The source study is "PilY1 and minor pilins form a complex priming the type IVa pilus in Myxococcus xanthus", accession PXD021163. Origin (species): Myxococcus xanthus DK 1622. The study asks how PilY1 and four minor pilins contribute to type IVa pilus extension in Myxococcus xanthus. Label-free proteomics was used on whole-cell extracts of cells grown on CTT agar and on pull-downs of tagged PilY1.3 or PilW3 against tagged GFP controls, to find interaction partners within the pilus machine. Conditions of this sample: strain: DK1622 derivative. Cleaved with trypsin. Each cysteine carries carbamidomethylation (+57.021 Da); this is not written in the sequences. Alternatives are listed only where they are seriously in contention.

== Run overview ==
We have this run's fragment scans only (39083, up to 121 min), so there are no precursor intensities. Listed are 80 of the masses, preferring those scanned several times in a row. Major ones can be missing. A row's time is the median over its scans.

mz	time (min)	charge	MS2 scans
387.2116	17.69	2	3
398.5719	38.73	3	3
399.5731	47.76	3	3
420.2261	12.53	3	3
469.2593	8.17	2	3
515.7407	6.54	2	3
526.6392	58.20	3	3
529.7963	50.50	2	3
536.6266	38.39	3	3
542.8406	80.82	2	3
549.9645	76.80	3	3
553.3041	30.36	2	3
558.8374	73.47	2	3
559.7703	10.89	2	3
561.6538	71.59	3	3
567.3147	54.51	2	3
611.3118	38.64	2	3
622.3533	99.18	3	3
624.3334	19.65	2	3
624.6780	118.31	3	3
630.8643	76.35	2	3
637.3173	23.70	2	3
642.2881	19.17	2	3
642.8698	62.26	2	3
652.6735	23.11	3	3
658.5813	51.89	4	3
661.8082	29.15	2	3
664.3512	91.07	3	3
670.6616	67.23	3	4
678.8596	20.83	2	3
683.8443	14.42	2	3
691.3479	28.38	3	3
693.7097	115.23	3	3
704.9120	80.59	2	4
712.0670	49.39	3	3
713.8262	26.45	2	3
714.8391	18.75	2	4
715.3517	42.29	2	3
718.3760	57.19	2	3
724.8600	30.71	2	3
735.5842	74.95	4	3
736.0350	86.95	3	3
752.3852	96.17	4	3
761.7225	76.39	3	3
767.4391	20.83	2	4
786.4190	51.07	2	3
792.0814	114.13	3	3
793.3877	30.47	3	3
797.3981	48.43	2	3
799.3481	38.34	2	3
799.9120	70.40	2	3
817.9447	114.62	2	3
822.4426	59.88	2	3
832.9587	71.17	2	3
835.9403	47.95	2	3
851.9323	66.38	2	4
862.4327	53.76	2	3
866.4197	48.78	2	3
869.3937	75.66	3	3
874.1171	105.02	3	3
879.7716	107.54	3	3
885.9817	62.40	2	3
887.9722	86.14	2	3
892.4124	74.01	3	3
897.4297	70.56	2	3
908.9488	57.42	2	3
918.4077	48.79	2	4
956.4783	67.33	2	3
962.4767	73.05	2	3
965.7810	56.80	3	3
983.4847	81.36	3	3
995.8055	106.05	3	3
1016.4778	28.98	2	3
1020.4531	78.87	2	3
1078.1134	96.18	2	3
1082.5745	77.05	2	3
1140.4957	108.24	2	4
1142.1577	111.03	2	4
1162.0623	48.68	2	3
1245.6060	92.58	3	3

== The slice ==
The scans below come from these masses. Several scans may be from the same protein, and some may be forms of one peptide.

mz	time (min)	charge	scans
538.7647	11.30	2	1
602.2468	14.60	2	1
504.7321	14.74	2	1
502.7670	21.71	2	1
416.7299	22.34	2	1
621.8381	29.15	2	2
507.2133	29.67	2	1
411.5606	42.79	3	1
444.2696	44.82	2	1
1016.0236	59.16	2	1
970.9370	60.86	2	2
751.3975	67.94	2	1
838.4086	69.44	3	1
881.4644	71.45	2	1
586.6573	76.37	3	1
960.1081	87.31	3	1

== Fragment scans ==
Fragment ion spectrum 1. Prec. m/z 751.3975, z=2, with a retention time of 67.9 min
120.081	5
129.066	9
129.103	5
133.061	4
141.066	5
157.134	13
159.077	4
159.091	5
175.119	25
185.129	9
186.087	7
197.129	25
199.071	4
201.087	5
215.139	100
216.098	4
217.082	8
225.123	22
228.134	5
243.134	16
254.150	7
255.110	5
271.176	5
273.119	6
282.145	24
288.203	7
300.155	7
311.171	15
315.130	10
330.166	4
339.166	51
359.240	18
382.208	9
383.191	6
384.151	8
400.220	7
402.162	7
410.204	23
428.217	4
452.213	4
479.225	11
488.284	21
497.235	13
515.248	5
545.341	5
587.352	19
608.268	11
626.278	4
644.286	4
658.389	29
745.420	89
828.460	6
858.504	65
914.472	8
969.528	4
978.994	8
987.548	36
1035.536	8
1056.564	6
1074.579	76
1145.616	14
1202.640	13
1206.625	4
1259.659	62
Proposed peptide: EIGGASELSAVEALR [99%]
Protein: Phenylalanine--tRNA ligase alpha subunit (pheS, Q1D6E0)
Explained peaks: 215.139 = a2; 745.420 = y7; 1074.579 = y10; 858.504 = y8; 1259.659 = y13; 339.166 = b4-H2O; 987.548 = y9; 658.389 = y6; 175.119 = y1; 282.145 = b3-H2O; 410.204 = b5-H2O; 225.123 = b2-H2O; 488.284 = y4; 587.352 = y5; 359.240 = y3; 243.134 = b2; 1145.616 = y11; 497.235 = b6-H2O; 1202.640 = y12; 157.134 = int AL-CO; 129.066 = int GA; 185.129 = int AL; 217.082 = int SE; 288.203 = y2; 186.087 = int GGA; 300.155 = b3; 400.220 = a5; 273.119 = int GGAS; 1056.564 = y10-H2O; 201.087 = int EA; 271.176 = y2-NH3; 141.066 = int AS-H2O; 515.248 = b6; 228.134 = int IGG; 626.278 = b7-H2O; 969.528 = y9-H2O; 428.217 = b5; 199.071 = int SE-H2O; 159.077 = int AS; 330.166 = int SEL; 216.098 = int GAS; 644.286 = b7

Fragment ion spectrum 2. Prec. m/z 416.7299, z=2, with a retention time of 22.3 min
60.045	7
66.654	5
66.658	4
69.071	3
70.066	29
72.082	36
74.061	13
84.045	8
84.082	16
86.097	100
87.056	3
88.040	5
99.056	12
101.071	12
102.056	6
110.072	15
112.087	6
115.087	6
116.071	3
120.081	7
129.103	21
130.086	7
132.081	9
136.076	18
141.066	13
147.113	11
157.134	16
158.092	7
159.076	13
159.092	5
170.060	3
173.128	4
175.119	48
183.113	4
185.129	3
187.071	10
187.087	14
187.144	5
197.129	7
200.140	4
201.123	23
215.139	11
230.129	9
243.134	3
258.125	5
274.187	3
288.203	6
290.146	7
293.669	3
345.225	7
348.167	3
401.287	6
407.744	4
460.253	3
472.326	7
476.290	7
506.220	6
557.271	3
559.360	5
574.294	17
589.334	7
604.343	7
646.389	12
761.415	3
Proposed peptide: ADSSALLR [99%]
Protein: Phenylalanine--tRNA ligase alpha subunit (pheS, Q1D6E0)
Explained peaks: 86.097 = imm L/I; 175.119 = y1; 159.076 = a2; 646.389 = y6; 187.071 = b2; 60.045 = imm S; 472.326 = y4; 158.092 = y1-NH3; 288.203 = y2; 112.087 = imm R-NH3; 401.287 = y3; 88.040 = imm D; 559.360 = y5; 761.415 = y7

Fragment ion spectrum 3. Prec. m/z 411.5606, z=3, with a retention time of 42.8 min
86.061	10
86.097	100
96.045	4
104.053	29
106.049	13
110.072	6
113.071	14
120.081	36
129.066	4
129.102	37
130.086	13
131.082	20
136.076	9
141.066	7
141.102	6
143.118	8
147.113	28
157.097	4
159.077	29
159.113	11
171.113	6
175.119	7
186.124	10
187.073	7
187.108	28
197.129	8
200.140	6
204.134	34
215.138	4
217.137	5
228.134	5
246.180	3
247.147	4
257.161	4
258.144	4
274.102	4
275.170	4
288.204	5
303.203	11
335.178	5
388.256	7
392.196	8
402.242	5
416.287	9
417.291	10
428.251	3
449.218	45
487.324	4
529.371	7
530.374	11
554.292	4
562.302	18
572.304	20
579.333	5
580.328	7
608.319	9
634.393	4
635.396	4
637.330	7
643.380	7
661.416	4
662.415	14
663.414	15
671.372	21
Proposed peptide: KGELSGVLGGMGK [99%]
Protein: Phenylalanine--tRNA ligase alpha subunit (pheS, Q1D6E0)
Explained peaks: 86.097 = imm L/I; 449.218 = y5; 129.102 = y1-H2O; 204.134 = y2; 159.077 = int GE-CO; 104.053 = imm M; 187.108 = y2-NH3; 147.113 = y1; 671.372 = b7; 572.304 = b6; 562.302 = y6; 130.086 = y1-NH3; 186.124 = b2; 143.118 = int LG-CO; 392.196 = y4; 643.380 = a7; 187.073 = int GE; 171.113 = int LG; 228.134 = int LGG; 335.178 = y3; 258.144 = b5^2; 554.292 = b6-H2O; 157.097 = int GV; 428.251 = b4

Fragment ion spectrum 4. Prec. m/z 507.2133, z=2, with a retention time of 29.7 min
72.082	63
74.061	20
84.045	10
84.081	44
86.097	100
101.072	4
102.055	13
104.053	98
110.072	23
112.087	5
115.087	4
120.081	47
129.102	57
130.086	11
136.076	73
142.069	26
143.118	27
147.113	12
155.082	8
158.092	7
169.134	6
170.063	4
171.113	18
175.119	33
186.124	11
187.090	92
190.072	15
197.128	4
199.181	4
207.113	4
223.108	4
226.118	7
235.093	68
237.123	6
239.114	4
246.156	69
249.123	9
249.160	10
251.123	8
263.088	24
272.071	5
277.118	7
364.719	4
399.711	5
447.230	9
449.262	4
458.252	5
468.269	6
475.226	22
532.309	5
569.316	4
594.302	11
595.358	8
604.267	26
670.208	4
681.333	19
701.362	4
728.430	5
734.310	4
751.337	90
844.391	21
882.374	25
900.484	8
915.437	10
Proposed peptide: MMFENDAR [99%]
Protein: Phenylalanine--tRNA ligase alpha subunit (pheS, Q1D6E0)
Explained peaks: 104.053 = imm M; 751.337 = y6; 246.156 = y2; 235.093 = a2; 120.081 = imm F; 175.119 = y1; 604.267 = y5; 882.374 = y7; 263.088 = b2; 475.226 = y4; 102.055 = imm E; 84.045 = imm E-H2O; 158.092 = y1-NH3; 112.087 = imm R-NH3; 734.310 = y6-NH3
Looks chimeric with: VAYSFSANR (2+), giving 171.113 = b2; 447.230 = y4; 594.302 = y5; 681.333 = y6; 844.391 = y7; 915.437 = y8

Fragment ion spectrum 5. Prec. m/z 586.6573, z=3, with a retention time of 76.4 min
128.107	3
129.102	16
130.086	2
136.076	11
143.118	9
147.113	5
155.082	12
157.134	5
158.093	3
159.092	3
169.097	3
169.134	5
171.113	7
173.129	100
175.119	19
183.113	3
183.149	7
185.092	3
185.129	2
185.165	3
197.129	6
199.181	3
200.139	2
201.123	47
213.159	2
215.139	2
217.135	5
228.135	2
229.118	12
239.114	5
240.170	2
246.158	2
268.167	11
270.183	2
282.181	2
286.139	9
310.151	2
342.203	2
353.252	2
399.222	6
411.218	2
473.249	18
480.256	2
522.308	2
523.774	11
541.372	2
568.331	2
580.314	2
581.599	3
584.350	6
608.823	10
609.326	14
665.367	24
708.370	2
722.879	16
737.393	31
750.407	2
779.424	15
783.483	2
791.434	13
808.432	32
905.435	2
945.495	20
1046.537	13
Proposed peptide: SLIDLGLTHAGASYLAR [99%]
Protein: Tetratricopeptide repeat protein (MXAN_1328, Q1DCN8)
Explained peaks: 173.129 = a2; 201.123 = b2; 808.432 = y8; 737.393 = y7; 665.367 = y13^2; 945.495 = y9; 175.119 = y1; 473.249 = y9^2; 722.879 = y14^2; 779.424 = y15^2; 609.326 = y12^2 isotope; 1046.537 = y10; 229.118 = int ID; 136.076 = imm Y; 523.774 = y10^2; 608.823 = y12^2; 286.139 = int DLG; 143.118 = int LG-CO; 171.113 = int LG; 399.222 = int IDLG; 197.129 = int LT-H2O; 157.134 = int LA-CO; 239.114 = int TH; 158.093 = y1-NH3; 183.113 = b2-H2O; 522.308 = y4; 215.139 = int LT; 342.203 = int LID; 580.314 = y11^2; 185.129 = int LA; 310.151 = int THA; 246.158 = y2

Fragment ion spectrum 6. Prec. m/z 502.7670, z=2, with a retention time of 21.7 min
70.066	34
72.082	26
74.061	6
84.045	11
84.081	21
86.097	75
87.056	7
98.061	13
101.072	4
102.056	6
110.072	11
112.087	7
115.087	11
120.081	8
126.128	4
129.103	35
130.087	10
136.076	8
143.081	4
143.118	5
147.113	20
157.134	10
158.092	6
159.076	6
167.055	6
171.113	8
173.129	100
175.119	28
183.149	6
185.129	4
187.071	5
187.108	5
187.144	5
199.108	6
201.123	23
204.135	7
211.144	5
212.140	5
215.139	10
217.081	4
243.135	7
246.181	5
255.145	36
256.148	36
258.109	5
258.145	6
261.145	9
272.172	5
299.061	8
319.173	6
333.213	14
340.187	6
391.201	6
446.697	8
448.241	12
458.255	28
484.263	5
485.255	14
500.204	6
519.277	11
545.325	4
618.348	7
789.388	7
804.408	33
Proposed peptide: SLGEVAN(+0.98)SVK [99%]
Protein: Phenylalanine--tRNA ligase alpha subunit (pheS, Q1D6E0)
Explained peaks: 173.129 = a2; 86.097 = imm L/I; 129.103 = y1-H2O; 804.408 = y8; 72.082 = imm V; 201.123 = b2; 84.081 = imm K-NH3; 147.113 = y1; 333.213 = y3; 448.241 = y4; 519.277 = y5; 84.045 = imm E-H2O; 130.087 = y1-NH3; 618.348 = y6; 258.145 = b3; 102.056 = imm E; 246.181 = y2

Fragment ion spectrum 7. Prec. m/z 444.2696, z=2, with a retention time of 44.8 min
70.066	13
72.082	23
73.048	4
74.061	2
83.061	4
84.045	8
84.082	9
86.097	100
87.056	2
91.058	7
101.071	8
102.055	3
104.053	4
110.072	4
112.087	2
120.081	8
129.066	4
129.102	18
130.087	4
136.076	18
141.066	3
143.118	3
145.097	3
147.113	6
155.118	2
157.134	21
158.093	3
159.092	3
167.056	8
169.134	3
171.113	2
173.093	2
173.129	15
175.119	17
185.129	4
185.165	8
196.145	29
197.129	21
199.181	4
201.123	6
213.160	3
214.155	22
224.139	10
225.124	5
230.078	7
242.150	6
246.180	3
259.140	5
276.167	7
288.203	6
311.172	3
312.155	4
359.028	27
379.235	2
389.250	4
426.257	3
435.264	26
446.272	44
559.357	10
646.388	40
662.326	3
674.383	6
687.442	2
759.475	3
Proposed peptide: QLSLGLTR [99%]
Protein: Methyltransferase type 12 (MXAN_6004, Q1CZN4)
Explained peaks: 86.097 = imm L/I; 446.272 = y4; 646.388 = y6; 435.264 = parent-H2O^2; 214.155 = a2; 175.119 = y1; 173.129 = int LS-CO; 224.139 = b2-H2O; 559.357 = y5; 84.045 = imm Q-NH3; 101.071 = a1; 276.167 = y2; 201.123 = int LS; 242.150 = b2; 259.140 = y2-NH3; 225.124 = b2-NH3; 312.155 = b3-NH3; 389.250 = y3; 311.172 = b3-H2O; 759.475 = y7; 158.093 = y1-NH3; 143.118 = int LG-CO; 74.061 = imm T; 112.087 = imm R-NH3; 171.113 = int LG

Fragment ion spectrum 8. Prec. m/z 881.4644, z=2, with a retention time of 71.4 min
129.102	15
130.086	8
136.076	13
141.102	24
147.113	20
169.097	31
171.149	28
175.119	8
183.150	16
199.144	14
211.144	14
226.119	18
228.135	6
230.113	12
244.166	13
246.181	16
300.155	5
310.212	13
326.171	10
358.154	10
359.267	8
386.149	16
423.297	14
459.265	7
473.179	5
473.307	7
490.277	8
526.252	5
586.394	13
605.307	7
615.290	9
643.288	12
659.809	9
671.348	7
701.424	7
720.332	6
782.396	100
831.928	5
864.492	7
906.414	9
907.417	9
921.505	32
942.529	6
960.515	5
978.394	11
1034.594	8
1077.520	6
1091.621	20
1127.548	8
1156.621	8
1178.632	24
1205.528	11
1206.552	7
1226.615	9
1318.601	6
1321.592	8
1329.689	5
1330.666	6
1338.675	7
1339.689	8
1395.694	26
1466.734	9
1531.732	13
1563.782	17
Proposed peptide: VVPAGCSGLGYDLNLVK [99%]
Protein: HesB/YadR/YfhF family protein (MXAN_2589, Q1D965)
Explained peaks: 782.396 = y15^2; 921.505 = y8; 169.097 = int PA; 171.149 = a2; 1395.694 = y13; 141.102 = int PA-CO; 1178.632 = y11; 147.113 = y1; 1091.621 = y10; 226.119 = int PAG; 1563.782 = y15; 246.181 = y2; 386.149 = int PAGC; 129.102 = y1-H2O; 199.144 = b2; 136.076 = imm Y; 586.394 = y5; 1466.734 = y14; 1339.689 = y12 isotope; 359.267 = y3; 1034.594 = y9; 130.086 = y1-NH3; 473.307 = y4; 1338.675 = y12; 701.424 = y6; 864.492 = y7; 228.135 = int LN; 473.179 = int PAGCS; 831.928 = y16^2
Looks chimeric with: PIVLIVAEQQPDGNLR (2+), giving 175.119 = y1; 211.144 = b2; 310.212 = b3; 423.297 = b4; 459.265 = y4; 671.348 = y6; 1127.548 = y10; 1226.615 = y11

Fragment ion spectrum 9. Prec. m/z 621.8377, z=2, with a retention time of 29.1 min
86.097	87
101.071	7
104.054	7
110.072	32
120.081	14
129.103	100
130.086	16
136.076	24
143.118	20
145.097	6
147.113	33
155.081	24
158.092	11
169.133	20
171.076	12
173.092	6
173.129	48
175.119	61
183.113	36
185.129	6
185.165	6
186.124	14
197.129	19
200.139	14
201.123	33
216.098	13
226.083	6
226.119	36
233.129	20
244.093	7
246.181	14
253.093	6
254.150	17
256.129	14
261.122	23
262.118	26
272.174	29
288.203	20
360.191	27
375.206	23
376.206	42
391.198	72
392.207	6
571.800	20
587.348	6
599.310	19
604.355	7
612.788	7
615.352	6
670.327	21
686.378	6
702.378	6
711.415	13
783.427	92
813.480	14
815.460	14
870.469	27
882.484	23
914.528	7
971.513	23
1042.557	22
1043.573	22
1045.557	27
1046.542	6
Proposed peptide: VTATSPALTEPR [99%]
Protein: Ompa-related protein (MXAN_6415, Q1CYI4)
Explained peaks: 783.427 = y7; 86.097 = imm L/I; 175.119 = y1; 173.129 = a2; 183.113 = b2-H2O; 201.123 = b2; 272.174 = y2; 870.469 = y8; 971.513 = b10; 1042.557 = y10; 254.150 = b3-H2O; 256.129 = int SPA; 158.092 = y1-NH3; 615.352 = y5; 686.378 = y6
Looks chimeric with: AKEVLDIQAGAK (2+), giving 147.113 = y1; 200.139 = b2; 587.348 = y6; 702.378 = y7; 815.460 = y8; 914.528 = y9; 1043.573 = y10

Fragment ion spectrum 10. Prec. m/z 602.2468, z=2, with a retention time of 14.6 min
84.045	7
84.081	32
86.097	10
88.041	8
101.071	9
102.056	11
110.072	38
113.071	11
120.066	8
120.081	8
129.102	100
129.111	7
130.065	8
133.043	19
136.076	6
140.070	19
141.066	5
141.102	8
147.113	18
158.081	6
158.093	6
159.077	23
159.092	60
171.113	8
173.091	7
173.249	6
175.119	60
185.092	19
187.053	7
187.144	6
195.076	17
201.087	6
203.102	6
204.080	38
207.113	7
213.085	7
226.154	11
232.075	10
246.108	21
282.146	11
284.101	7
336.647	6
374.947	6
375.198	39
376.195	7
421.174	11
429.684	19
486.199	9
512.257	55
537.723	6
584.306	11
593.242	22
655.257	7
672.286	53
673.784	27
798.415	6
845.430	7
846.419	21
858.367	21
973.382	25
Proposed peptide: ETDWCHAER [99%]
Protein: Methyltransferase type 12 (MXAN_6004, Q1CZN4)
Explained peaks: 159.092 = imm W; 175.119 = y1; 512.257 = y4; 672.286 = y5; 375.198 = y3; 110.072 = imm H; 593.242 = parent-H2O^2; 858.367 = y6; 429.684 = y6^2; 133.043 = imm C(cam); 421.174 = y6-NH3^2; 102.056 = a1; 84.045 = imm E-H2O; 213.085 = b2-H2O; 173.091 = int AE-CO; 655.257 = y5-NH3; 158.093 = y1-NH3; 537.723 = y8^2; 203.102 = a2; 336.647 = y5^2; 201.087 = int AE

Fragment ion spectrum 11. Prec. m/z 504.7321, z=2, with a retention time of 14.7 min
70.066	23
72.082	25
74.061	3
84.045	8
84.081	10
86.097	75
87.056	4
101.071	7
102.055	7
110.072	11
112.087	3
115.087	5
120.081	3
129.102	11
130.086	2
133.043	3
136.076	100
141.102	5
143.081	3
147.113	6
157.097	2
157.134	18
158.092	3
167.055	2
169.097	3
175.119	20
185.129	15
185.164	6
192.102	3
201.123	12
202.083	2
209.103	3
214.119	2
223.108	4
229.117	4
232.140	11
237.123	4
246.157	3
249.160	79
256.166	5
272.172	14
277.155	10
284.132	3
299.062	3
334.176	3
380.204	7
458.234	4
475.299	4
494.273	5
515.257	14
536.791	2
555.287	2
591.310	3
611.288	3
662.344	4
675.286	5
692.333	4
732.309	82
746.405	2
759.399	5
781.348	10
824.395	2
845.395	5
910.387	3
Proposed peptide: YIGCGPEGR [99%]
Protein: Methyltransferase type 12 (MXAN_6004, Q1CZN4)
Explained peaks: 136.076 = imm Y; 732.309 = y7; 249.160 = a2; 86.097 = imm L/I; 70.066 = imm P; 175.119 = y1; 515.257 = y5; 232.140 = y2; 277.155 = b2; 84.045 = imm E-H2O; 102.055 = imm E; 675.286 = y6; 845.395 = y8; 458.234 = y4; 158.092 = y1-NH3; 112.087 = imm R-NH3; 133.043 = imm C(cam); 334.176 = b3

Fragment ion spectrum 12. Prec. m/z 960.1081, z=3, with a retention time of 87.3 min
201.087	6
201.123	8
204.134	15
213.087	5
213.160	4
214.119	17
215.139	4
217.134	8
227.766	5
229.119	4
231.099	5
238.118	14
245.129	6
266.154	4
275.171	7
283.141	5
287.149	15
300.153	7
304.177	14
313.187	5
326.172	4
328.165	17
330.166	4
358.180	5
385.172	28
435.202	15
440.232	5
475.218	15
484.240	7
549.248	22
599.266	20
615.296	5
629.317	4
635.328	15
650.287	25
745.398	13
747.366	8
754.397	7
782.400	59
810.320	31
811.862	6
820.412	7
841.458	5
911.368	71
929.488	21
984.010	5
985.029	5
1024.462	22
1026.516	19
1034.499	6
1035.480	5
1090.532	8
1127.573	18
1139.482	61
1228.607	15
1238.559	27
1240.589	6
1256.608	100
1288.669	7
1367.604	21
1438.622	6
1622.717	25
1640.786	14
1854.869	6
Proposed peptide: FRPSFFPFTEPSAEVDITCTNCAGK [99%]
Protein: Phenylalanine--tRNA ligase alpha subunit (pheS, Q1D6E0)
Explained peaks: 1256.608 = b10; 911.368 = y8; 1139.482 = y10; 782.400 = b6; 810.320 = y7; 385.172 = int EPSA; 1238.559 = y11; 650.287 = y6; 1622.717 = y15; 1024.462 = y9; 549.248 = y5; 1367.604 = y12; 599.266 = int PSAEVD; 1026.516 = b8; 1127.573 = b9; 1228.607 = a10; 635.328 = b5; 287.149 = b2-NH3; 435.202 = y4; 475.218 = int PFTE; 204.134 = y2; 304.177 = b2; 1640.786 = b14; 201.123 = int EV-CO; 747.366 = b13-H2O^2; 217.134 = int FP-CO; 484.240 = int PSAEV; 275.171 = y3; 300.153 = int AEV; 201.087 = int AE; 245.129 = int FP; 1438.622 = y13; 1854.869 = b16; 811.862 = y15^2; 440.232 = b7^2; 213.087 = int TE-H2O; 231.099 = int TE; 229.119 = int EV; 215.139 = int IT; 330.166 = int DIT

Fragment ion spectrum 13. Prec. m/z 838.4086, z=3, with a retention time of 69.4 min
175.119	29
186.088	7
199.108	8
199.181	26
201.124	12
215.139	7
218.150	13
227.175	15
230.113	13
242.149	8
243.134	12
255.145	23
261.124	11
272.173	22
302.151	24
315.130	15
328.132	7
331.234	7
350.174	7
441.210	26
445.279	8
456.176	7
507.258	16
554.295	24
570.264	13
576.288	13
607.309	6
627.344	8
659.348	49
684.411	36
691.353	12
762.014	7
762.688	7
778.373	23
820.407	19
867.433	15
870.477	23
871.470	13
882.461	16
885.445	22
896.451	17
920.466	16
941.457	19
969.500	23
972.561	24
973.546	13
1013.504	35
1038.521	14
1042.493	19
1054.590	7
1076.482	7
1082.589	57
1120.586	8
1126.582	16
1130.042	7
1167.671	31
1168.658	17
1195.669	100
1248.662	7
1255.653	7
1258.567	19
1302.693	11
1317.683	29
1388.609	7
Proposed peptide: FGIDHTTIQIESETYSHLGEVH [90%]
Protein: Cation efflux family protein (MXAN_3382, Q1D6Z4)
Explained peaks: 1013.504 = b9; 441.210 = y4; 554.295 = y5; 778.373 = y7; 255.145 = y2; 885.445 = b8; 941.457 = y8; 1042.493 = y9; 1258.567 = y11; 507.258 = b9^2; 1126.582 = b10; 867.433 = b8-H2O; 570.264 = b5; 691.353 = y6; 1255.653 = b11; 1130.042 = b20^2

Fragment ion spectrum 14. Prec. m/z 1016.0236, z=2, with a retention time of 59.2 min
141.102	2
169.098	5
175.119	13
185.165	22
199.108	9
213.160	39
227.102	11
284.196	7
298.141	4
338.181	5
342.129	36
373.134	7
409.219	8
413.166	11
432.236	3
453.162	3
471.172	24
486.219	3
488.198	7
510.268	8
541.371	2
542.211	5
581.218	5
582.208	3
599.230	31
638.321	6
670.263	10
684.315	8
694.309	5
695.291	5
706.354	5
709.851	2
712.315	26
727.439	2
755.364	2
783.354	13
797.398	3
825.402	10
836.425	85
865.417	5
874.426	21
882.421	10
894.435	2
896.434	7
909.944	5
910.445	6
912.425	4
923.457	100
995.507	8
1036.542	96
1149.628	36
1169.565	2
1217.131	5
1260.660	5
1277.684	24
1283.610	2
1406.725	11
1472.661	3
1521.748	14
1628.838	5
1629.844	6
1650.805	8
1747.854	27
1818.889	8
Proposed peptide: IVAPEDEQILSPTQTAYR [99%]
Protein: Tetratricopeptide repeat protein (MXAN_1328, Q1DCN8)
Explained peaks: 923.457 = y8; 1036.542 = y9; 836.425 = y7; 213.160 = b2; 342.129 = int PED; 1149.628 = y10; 599.230 = int PEDEQ; 1747.854 = y15; 712.315 = int PEDEQI; 1277.684 = y11; 471.172 = int PEDE; 185.165 = a2; 874.426 = y15^2; 1521.748 = y13; 175.119 = y1; 227.102 = int PE; 1406.725 = y12; 413.166 = int APED; 882.421 = b8; 199.108 = int PT; 1818.889 = y16; 510.268 = y4; 1650.805 = y14; 995.507 = b9; 409.219 = y3; 284.196 = b3; 373.134 = int DEQ; 910.445 = y16^2 isotope; 638.321 = y5; 338.181 = y2; 865.417 = y15-H2O^2; 1260.660 = y11-NH3; 169.098 = int AP; 909.944 = y16^2; 298.141 = int APE; 486.219 = int DEQI; 141.102 = int AP-CO

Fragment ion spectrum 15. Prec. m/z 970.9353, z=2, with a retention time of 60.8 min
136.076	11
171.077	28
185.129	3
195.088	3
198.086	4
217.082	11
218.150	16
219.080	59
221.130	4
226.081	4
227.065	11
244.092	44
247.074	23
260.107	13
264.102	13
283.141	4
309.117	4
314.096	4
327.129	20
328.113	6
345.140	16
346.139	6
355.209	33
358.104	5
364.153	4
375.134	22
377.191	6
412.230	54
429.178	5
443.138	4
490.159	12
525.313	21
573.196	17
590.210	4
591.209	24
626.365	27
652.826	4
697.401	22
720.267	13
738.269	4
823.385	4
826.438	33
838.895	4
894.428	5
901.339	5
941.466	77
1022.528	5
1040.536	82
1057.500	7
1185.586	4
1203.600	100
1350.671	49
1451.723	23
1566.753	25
Proposed peptide: DMQDTFYVDEATLGHAK [99%]
Protein: Phenylalanine--tRNA ligase alpha subunit (pheS, Q1D6E0)
Explained peaks: 1203.600 = y11; 1040.536 = y10; 941.466 = y9; 219.080 = a2; 412.230 = y4; 1350.671 = y12; 244.092 = int QD; 826.438 = y8; 355.209 = y3; 626.365 = y6; 1566.753 = y14; 591.209 = b5; 1451.723 = y13; 247.074 = b2; 375.134 = b3; 697.401 = y7; 525.313 = y5; 327.129 = int QDT-H2O; 573.196 = b5-H2O; 218.150 = y2; 345.140 = int QDT; 260.107 = int MQ; 720.267 = b6-H2O; 490.159 = b4; 217.082 = int DT; 136.076 = imm Y; 346.139 = int DTF-H2O; 358.104 = b3-NH3; 901.339 = b7; 1022.528 = y10-H2O; 1185.586 = y11-H2O; 364.153 = int DTF; 838.895 = y15-H2O^2; 738.269 = b6; 195.088 = int GH

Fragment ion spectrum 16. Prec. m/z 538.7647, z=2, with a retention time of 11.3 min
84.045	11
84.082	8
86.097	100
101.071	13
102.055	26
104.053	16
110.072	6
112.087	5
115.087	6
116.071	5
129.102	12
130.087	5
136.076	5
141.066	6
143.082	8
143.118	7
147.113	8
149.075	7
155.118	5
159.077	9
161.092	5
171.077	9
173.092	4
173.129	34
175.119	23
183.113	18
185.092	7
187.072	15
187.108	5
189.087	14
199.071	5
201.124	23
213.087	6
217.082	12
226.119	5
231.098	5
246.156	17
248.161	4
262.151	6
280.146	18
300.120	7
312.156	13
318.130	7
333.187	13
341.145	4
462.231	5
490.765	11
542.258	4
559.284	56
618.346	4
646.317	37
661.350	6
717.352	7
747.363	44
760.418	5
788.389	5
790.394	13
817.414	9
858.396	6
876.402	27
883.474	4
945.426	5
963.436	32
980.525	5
Proposed peptide: LSETSPEASR [99%]
Protein: Tetratricopeptide repeat protein (MXAN_1328, Q1DCN8)
Explained peaks: 86.097 = imm L/I; 559.284 = y5; 747.363 = y7; 646.317 = y6; 173.129 = a2; 963.436 = y9; 876.402 = y8; 102.055 = imm E; 201.124 = b2; 175.119 = y1; 183.113 = b2-H2O; 280.146 = y5^2; 189.087 = int TS; 312.156 = b3-H2O; 333.187 = y3; 217.082 = int SE; 84.045 = imm E-H2O; 171.077 = int TS-H2O; 159.077 = int AS; 318.130 = int SET; 185.092 = int SP; 300.120 = int SET-H2O; 213.087 = int ET-H2O; 141.066 = int AS-H2O; 262.151 = y2; 858.396 = y8-H2O; 112.087 = imm R-NH3; 199.071 = int SE-H2O; 231.098 = int ET; 462.231 = y4; 945.426 = y9-H2O; 161.092 = int TS-CO; 542.258 = y5-NH3

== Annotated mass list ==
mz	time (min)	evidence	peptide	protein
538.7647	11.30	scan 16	LSETSPEASR	Tetratricopeptide repeat protein (Q1DCN8)
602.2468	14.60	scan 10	ETDWCHAER	Methyltransferase type 12 (Q1CZN4)
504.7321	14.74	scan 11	YIGCGPEGR	Methyltransferase type 12 (Q1CZN4)
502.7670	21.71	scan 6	SLGEVAN(+0.98)SVK	pheS
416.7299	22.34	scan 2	ADSSALLR	pheS
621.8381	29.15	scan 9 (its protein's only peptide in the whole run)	VTATSPALTEPR	Ompa-related protein (Q1CYI4) (rests on one peptide)
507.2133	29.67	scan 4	MMFENDAR	pheS
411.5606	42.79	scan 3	KGELSGVLGGMGK	pheS
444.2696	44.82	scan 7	QLSLGLTR	Methyltransferase type 12 (Q1CZN4)
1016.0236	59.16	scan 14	IVAPEDEQILSPTQTAYR	Tetratricopeptide repeat protein (Q1DCN8)
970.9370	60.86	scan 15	DMQDTFYVDEATLGHAK	pheS
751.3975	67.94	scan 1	EIGGASELSAVEALR	pheS
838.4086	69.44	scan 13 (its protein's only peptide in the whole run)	FGIDHTTIQIESETYSHLGEVH	Cation efflux family protein (Q1D6Z4) (rests on one peptide)
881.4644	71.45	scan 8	VVPAGCSGLGYDLNLVK	HesB/YadR/YfhF family protein (Q1D965)
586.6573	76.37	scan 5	SLIDLGLTHAGASYLAR	Tetratricopeptide repeat protein (Q1DCN8)
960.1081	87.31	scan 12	FRPSFFPFTEPSAEVDITCTNCAGK	pheS

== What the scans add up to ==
- Scans 1, 2, 3, 4, 6, 12 and 15: 7 peptides of Phenylalanine--tRNA ligase alpha subunit (pheS, Q1D6E0). These scans cover residues 15-29, 36-48, 56-65, 154-170, 172-179, 255-279 and 337-344 of its 349 residues.
- Scans 5, 14 and 16: 3 peptides of Tetratricopeptide repeat protein (MXAN_1328, Q1DCN8). These scans cover residues 133-149, 225-234 and 495-512 of its 538 residues.
- Scans 7, 10 and 11: 3 peptides of Methyltransferase type 12 (MXAN_6004, Q1CZN4). These scans cover residues 50-57, 251-259 and 319-327 of its 406 residues.